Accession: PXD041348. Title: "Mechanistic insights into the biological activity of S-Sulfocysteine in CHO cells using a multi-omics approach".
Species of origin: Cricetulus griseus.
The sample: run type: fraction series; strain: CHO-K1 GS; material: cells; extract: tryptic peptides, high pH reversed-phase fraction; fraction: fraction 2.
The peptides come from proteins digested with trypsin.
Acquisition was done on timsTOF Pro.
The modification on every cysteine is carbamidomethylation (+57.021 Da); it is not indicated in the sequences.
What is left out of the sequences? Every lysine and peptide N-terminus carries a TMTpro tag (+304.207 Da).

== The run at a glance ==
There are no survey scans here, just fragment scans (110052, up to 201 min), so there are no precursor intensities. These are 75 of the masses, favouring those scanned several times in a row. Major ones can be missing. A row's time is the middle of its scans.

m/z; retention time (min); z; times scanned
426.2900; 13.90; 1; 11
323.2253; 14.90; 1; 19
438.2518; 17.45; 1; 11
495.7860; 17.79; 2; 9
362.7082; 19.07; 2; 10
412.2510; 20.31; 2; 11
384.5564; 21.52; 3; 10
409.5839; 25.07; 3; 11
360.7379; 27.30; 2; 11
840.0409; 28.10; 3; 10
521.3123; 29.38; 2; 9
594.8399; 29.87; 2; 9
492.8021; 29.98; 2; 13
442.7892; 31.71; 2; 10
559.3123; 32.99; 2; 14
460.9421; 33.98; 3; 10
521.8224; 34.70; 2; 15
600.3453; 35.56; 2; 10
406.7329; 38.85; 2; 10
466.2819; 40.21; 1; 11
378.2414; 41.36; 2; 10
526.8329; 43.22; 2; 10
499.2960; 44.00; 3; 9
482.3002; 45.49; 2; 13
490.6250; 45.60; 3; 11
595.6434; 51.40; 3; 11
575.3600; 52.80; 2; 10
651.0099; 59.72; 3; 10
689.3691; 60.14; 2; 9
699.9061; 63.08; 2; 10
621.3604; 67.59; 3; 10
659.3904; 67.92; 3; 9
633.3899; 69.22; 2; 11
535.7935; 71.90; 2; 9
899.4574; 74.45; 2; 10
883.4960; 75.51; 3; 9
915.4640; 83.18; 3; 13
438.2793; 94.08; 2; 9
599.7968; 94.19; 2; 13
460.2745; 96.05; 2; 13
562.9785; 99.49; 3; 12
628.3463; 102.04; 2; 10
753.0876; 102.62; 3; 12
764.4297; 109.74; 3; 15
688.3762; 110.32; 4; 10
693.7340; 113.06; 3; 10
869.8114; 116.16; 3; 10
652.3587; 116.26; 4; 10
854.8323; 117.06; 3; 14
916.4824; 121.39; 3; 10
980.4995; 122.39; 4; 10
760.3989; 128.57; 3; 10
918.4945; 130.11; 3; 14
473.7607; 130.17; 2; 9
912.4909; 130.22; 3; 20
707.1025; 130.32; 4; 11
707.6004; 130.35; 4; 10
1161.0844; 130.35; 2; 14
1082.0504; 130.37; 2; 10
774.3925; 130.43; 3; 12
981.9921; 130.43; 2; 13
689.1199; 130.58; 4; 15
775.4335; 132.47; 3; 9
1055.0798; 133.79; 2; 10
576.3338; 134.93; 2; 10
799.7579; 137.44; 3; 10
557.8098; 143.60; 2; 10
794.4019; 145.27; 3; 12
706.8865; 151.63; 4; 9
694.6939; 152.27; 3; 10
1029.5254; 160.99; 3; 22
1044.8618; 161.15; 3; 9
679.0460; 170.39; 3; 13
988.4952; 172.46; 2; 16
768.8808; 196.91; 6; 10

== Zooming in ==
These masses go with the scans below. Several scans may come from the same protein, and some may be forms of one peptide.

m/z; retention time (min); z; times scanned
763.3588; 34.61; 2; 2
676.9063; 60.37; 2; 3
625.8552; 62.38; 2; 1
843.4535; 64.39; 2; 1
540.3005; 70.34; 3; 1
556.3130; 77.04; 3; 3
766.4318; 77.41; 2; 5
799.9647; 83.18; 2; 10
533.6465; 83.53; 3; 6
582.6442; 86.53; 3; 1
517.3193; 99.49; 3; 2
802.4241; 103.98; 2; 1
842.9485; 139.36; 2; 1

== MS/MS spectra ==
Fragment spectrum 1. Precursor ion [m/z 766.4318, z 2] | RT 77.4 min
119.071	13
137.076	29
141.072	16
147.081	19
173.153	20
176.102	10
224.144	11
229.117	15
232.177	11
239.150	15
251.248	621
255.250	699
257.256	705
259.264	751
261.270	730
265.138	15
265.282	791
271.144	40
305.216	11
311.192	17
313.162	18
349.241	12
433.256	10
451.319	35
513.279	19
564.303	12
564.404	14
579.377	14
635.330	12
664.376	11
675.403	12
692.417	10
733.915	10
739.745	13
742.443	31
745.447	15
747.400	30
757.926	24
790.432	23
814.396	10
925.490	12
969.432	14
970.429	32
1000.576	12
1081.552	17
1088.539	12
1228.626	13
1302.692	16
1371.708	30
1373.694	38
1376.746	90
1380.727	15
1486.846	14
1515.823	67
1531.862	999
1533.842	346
Fragment ions:
451.319	y1 +K
579.377	y2 +Q
742.443	y3 +Y
675.403	b4
790.432	b5 +D
1081.552	b7 +YQ
757.926	parent-NH3(2+)
1531.862	parent
305.216	intact tag
First choice: GAELDYQK, probability 55%; alternatively LDEQYQK, probability 30%
More than one sequence is compatible with the scan.

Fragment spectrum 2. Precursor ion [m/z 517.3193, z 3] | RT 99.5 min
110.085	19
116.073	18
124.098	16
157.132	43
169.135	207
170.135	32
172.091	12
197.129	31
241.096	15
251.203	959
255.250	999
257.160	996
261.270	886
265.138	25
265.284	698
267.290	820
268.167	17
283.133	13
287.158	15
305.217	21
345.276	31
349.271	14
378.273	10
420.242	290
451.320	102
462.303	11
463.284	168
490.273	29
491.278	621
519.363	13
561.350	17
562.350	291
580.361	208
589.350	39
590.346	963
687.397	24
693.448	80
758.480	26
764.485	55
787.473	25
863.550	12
Fragment ions:
451.320	y1 +K
580.361	y2 +E
693.448	y3 +I
764.485	y4 +A
863.550	y5 +V
420.242	b1 +D
491.278	b2 +A
590.346	b3 +V
687.397	b4 +P
463.284	a2
562.350	a3
268.167	int AVP
First choice: DAVPVAIEK, probability 99%

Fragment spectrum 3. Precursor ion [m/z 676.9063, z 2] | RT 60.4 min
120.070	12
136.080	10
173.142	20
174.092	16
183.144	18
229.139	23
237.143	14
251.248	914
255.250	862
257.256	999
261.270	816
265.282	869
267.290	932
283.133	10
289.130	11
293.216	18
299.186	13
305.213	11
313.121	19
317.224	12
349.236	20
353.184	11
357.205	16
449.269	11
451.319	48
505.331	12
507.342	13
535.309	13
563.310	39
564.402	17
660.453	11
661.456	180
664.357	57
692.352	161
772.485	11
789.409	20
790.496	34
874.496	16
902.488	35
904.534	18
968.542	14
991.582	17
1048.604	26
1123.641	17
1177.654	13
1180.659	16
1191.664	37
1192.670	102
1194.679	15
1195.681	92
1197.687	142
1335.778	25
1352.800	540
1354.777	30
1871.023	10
Fragment ions:
451.319	y1 +K
564.402	y2 +L
661.456	y3 +P
790.496	y4 +E
904.534	y5 +N
991.582	y6 +S
449.269	b2 +GS
563.310	b3 +N
692.352	b4 +E
789.409	b5 +P
902.488	b6 +L
772.485	y4-H2O
535.309	a3
664.357	a4
874.496	a6
1352.800	parent
305.213	intact tag
First choice: GSNEPLK, probability 90%

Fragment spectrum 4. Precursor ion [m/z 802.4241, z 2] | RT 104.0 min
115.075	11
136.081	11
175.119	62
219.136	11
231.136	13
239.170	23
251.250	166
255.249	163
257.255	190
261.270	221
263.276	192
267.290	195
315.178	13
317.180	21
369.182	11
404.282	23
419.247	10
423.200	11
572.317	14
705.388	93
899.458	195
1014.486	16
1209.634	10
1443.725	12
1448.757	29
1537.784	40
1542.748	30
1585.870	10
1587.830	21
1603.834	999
Fragment ions:
175.119	y1 +R
899.458	y8
1014.486	y9 +D
404.282	b1 +V
705.388	b3 +WD
1603.834	parent
First choice: VWDPNSPLTDR, probability 90%

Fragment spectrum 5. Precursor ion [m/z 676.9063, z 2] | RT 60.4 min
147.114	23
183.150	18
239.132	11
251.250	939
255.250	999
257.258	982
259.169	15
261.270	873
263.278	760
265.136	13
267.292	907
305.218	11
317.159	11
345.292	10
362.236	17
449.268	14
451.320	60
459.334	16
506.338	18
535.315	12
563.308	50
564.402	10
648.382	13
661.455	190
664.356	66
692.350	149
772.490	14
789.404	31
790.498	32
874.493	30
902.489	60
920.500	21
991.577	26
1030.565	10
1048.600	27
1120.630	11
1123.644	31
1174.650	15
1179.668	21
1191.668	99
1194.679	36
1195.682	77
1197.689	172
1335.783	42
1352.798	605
Same precursor as scan 3 and at about the same time. The peaks in common include scan 3's b4, b5, b6, y1, y2, y3, y4 and y6.
Fragment ions:
451.320	y1 +K
564.402	y2 +L
661.455	y3 +P
790.498	y4 +E
991.577	y6 +SN
362.236	b1 +G
449.268	b2 +S
563.308	b3 +N
692.350	b4 +E
789.404	b5 +P
902.489	b6 +L
772.490	y4-H2O
535.315	a3
664.356	a4
874.493	a6
1352.798	parent
First choice: GSNEPLK, probability 90%

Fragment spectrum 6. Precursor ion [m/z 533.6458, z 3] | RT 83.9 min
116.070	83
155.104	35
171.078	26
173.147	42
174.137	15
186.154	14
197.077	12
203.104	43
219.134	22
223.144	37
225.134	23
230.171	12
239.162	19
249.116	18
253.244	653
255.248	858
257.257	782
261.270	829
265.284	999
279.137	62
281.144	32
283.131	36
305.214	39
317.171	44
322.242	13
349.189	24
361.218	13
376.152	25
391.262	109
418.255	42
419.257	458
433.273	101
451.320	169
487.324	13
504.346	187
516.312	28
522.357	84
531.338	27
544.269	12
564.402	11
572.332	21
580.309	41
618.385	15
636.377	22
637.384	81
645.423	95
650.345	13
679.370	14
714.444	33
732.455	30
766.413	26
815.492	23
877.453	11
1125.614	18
Fragment ions:
451.320	y1 +K
522.357	y2 +A
637.384	y3 +D
419.257	b1 +N
645.423	b3 +II
732.455	b4 +S
714.444	b4-H2O
815.492	b5-H2O
391.262	a1
504.346	a2
305.214	intact tag
First choice: NIISTEDAK, probability 99%

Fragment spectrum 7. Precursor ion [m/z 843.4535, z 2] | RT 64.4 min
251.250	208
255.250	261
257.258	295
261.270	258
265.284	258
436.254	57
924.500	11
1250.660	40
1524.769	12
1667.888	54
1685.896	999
Fragment ions:
924.500	y5
1250.660	y8 +PTQ
436.254	b1 +M
1685.896	parent
First choice: MPTQSEEQK, probability 90%

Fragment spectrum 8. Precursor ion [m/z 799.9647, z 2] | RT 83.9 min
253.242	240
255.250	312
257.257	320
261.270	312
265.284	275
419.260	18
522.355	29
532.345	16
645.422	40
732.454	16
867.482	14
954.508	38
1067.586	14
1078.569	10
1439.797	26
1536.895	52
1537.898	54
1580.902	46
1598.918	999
The same neutral mass as scan 6, at another charge and at about the same time. Shared peaks include that scan's b1, b3, b4 and y2.
Fragment ions:
522.355	y2 +AK
867.482	y5 +TED
954.508	y6 +S
1067.586	y7 +I
419.260	b1 +N
532.345	b2 +I
645.422	b3 +I
732.454	b4 +S
1598.918	parent
First choice: NIISTEDAK, probability 90%

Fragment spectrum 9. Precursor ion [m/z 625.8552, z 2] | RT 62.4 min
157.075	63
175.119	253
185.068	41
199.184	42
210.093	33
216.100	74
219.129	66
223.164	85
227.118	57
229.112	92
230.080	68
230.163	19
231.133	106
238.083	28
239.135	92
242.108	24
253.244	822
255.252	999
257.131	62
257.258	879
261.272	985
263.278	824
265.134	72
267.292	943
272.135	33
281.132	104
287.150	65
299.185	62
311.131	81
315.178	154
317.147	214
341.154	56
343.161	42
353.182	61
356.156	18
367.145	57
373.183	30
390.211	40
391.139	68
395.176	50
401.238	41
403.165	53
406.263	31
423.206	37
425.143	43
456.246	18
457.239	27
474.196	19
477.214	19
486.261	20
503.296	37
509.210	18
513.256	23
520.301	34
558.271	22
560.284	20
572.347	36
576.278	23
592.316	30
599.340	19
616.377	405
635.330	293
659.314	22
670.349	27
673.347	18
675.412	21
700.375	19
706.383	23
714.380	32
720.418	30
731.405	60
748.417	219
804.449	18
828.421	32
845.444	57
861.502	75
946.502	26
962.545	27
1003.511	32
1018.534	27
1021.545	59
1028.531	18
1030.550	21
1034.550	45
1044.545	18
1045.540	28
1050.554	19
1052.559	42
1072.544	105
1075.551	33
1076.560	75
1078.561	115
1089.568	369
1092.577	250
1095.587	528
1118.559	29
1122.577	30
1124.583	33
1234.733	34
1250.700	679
Fragment ions:
175.119	y1 +R
390.211	y3 +TN
503.296	y4 +I
616.377	y5 +L
731.405	y6 +D
845.444	y7 +N
406.263	b1 +T
520.301	b2 +N
635.330	b3 +D
748.417	b4 +L
861.502	b5 +I
962.545	b6 +T
272.135	y2-NH3
373.183	y3-NH3
486.261	y4-NH3
714.380	y6-NH3
828.421	y7-NH3
720.418	a4
1250.700	parent
First choice: TNDLITNR, probability 90%

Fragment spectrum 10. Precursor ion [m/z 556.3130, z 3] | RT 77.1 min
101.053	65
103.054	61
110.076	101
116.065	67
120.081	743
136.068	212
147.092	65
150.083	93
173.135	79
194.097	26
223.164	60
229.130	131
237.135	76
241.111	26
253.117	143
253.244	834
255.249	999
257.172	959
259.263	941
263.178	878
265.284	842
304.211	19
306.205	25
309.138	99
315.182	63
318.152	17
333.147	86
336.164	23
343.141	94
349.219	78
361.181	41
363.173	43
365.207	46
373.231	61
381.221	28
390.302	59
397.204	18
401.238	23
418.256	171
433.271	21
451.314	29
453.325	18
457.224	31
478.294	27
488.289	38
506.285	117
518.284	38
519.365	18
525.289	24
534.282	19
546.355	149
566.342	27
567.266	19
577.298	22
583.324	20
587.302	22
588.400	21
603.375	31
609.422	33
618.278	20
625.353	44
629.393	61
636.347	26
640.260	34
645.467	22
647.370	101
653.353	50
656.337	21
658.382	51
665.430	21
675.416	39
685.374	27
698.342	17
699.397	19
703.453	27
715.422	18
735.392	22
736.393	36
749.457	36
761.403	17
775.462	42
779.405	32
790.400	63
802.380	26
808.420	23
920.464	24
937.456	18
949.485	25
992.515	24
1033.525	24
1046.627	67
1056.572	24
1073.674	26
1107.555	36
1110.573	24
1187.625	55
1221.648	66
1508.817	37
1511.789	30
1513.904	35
Fragment ions:
779.405	y7
992.515	y9 +VN
1107.555	y10 +D
675.416	b3 +RVD
1221.648	b8
761.403	y7-H2O
658.382	b3-NH3
1056.572	b7-H2O
120.081	immonium F
First choice: RVDVNGEFATVR, probability 85%; alternatively something else, probability 15%

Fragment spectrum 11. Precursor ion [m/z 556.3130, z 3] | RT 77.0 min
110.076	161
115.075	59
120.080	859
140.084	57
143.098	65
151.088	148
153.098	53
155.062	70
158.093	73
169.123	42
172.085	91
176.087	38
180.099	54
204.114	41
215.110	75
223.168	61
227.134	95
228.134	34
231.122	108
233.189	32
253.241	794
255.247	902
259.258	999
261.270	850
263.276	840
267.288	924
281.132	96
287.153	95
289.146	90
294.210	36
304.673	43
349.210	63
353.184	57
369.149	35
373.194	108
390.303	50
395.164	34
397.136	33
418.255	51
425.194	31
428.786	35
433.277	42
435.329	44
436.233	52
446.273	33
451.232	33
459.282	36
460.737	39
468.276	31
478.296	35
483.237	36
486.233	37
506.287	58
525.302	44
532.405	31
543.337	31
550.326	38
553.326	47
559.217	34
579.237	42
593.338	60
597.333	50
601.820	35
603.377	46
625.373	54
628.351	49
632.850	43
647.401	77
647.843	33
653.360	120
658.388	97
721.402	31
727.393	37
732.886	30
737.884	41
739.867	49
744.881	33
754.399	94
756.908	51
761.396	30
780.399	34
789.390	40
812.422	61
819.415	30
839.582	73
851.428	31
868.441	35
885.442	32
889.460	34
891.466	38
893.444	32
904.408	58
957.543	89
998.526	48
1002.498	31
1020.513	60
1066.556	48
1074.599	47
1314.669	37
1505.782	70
Fragment ions:
446.273	y4
593.338	y5 +F
893.444	y8 +NGE
1074.599	b7
158.093	y1-NH3
353.184	y6-NH3(2+)
761.396	y7-H2O
658.388	b3-NH3
120.080	immonium F
First choice: RVDVNGEFATVR, probability 85%; alternatively something else, probability 15%

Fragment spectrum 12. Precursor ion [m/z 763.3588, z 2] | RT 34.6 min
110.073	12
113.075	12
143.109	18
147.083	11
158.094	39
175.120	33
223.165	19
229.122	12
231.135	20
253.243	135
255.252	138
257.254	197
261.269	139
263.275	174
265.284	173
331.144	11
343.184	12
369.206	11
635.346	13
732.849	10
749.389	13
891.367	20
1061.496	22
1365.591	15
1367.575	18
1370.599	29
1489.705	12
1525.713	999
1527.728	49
Fragment ions:
175.120	y1 +R
891.367	y8
635.346	b3 +CAV
749.389	b4 +N
158.094	y1-NH3
1525.713	parent
First choice: CAVNCAGEQGR, probability 90%

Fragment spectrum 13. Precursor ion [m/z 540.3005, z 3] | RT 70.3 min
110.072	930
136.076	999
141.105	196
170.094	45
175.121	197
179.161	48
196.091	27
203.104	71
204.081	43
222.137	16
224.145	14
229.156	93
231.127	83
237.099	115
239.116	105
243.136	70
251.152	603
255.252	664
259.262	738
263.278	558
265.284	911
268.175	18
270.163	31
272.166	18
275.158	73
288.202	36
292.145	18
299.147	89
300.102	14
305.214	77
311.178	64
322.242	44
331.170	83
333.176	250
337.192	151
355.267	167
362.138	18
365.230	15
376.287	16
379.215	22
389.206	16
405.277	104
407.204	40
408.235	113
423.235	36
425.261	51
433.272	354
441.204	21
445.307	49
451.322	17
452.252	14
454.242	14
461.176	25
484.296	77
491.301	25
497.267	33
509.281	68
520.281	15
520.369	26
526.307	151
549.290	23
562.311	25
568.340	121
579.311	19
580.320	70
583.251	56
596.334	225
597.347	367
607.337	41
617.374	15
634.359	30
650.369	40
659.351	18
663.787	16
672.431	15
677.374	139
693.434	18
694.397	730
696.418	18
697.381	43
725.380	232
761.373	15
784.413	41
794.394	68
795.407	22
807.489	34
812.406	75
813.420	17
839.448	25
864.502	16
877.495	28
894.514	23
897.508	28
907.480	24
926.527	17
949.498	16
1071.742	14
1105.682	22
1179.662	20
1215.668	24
Fragment ions:
175.121	y1 +R
288.202	y2 +I
425.261	y3 +H
526.307	y4 +T
597.347	y5 +A
694.397	y6 +P
807.489	y7 +L
894.514	y8 +S
433.272	b1 +Q
596.334	b2 +Y
725.380	b3 +E
812.406	b4 +S
408.235	y3-NH3
509.281	y4-NH3
580.320	y5-NH3
677.374	y6-NH3
877.495	y8-NH3
579.311	b2-NH3
794.394	b4-H2O
907.480	b5-H2O
405.277	a1
568.340	a2
697.381	a3
784.413	a4
251.152	int HI
407.204	int PATH
423.235	int ATHI
110.072	immonium H
136.076	immonium Y
305.214	intact tag
First choice: QYESLPATHIR, probability 99%

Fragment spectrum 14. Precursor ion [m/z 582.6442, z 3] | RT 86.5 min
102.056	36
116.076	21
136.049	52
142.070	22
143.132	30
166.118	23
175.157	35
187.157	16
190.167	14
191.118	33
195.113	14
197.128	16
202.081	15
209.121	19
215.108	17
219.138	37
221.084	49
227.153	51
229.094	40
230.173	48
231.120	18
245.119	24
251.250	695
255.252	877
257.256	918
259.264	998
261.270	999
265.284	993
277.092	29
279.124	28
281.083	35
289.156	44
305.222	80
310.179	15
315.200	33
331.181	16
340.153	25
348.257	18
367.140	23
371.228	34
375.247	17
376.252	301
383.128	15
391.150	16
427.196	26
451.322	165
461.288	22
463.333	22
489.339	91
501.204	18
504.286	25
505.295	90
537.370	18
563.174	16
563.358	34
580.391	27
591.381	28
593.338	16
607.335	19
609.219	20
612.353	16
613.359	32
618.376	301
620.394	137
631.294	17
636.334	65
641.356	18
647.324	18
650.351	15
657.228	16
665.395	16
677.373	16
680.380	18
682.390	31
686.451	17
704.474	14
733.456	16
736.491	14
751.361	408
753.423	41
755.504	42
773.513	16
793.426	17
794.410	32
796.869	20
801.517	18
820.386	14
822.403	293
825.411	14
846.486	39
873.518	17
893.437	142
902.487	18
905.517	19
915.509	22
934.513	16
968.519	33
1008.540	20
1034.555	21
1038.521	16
Fragment ions:
451.322	y1 +K
682.390	y3 +AC
753.423	y4 +A
376.252	b1 +A
505.295	b2 +E
636.334	b3 +M
751.361	b4 +D
822.403	b5 +A
893.437	b6 +A
593.338	y2-H2O
348.257	a1
794.410	a5
102.056	immonium E
First choice: AEMDAAVAACK as its M+1 isotope, probability 99%

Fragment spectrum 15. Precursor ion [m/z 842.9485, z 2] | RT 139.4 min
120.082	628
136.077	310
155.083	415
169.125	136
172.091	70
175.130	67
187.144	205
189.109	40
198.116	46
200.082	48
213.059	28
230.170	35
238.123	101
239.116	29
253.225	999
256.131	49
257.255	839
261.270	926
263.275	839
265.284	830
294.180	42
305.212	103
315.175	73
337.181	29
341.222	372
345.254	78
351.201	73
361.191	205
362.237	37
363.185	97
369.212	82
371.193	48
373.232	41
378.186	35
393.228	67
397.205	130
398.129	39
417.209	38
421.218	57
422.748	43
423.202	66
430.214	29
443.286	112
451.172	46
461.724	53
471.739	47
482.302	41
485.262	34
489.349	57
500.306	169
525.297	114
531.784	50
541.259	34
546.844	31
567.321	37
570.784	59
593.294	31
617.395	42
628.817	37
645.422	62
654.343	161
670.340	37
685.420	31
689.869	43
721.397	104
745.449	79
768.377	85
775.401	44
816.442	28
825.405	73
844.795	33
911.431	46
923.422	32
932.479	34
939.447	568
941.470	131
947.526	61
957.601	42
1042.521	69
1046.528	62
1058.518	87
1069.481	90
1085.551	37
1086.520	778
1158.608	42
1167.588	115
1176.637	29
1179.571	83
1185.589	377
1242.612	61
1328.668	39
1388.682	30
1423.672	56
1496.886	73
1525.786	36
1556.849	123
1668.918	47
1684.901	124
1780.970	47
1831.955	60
Fragment ions:
443.286	y4
500.306	y5 +G
362.237	b1 +G
525.297	b2 +Y
654.343	b3 +E
768.377	b4 +N
825.405	b5 +G
939.447	b6 +N
1086.520	b7 +F
1185.589	b8 +V
1242.612	b9 +G
482.302	y5-H2O
1069.481	b7-NH3
1167.588	b8-H2O
1423.672	b11-NH3
1058.518	a7
256.131	int GPT
369.212	int GPTI
120.082	immonium F
136.077	immonium Y
305.212	intact tag
First choice: GYENGNFVGPTII, probability 99%

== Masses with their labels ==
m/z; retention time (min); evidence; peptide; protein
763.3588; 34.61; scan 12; CAVNCAGEQGR; Tbce
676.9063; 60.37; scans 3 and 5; GSNEPLK; Carboxylic ester hydrolase (A0A9J7FJ68)
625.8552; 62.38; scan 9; TNDLITNR; Carboxylic ester hydrolase (A0A9J7FJ68)
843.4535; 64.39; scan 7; MPTQSEEQK; Mta3
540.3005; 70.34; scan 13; QYESLPATHIR; Mta3
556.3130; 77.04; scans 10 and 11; RVDVNGEFATVR; Tbce
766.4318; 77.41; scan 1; GAELDYQK (uncertain); Tbce, if the peptide is right
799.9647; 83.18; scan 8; NIISTEDAK; C6H9orf78
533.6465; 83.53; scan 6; NIISTEDAK; C6H9orf78
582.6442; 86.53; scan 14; AEMDAAVAACK as its M+1 isotope; Aldh6a1
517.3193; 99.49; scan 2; DAVPVAIEK; Carboxylic ester hydrolase (A0A9J7FJ68)
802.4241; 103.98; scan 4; VWDPNSPLTDR; Mta3
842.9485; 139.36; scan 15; GYENGNFVGPTII; Aldh6a1

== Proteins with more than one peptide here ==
- Scans 2, 3, 5 and 9: 3 peptides of Carboxylic ester hydrolase (LOC100769145, A0A9J7FJ68). These scans cover residues 119-126, 414-422 and 426-432 of its 583 residues.
- Scans 4, 7 and 13: 3 peptides of Metastasis-associated protein MTA3 isoform X2 (Mta3, A0A9J7G1J6). These scans cover residues 116-126, 201-211 and 438-446 of its 657 residues.
- Scans 10, 11 and 12: 2 peptides of Tubulin-specific chaperone E (Tbce, A0A8C2MZP0). These scans cover residues 13-24 and 137-147 of its 524 residues. Scan 1 may belong here too.
- Scans 14 and 15: 2 peptides of Methylmalonate-semialdehyde/malonate-semialdehyde dehydrogenase [acylating], mitochondrial (Aldh6a1, A0A8C2N1P2). These scans cover residues 78-88 and 393-405 of its 536 residues.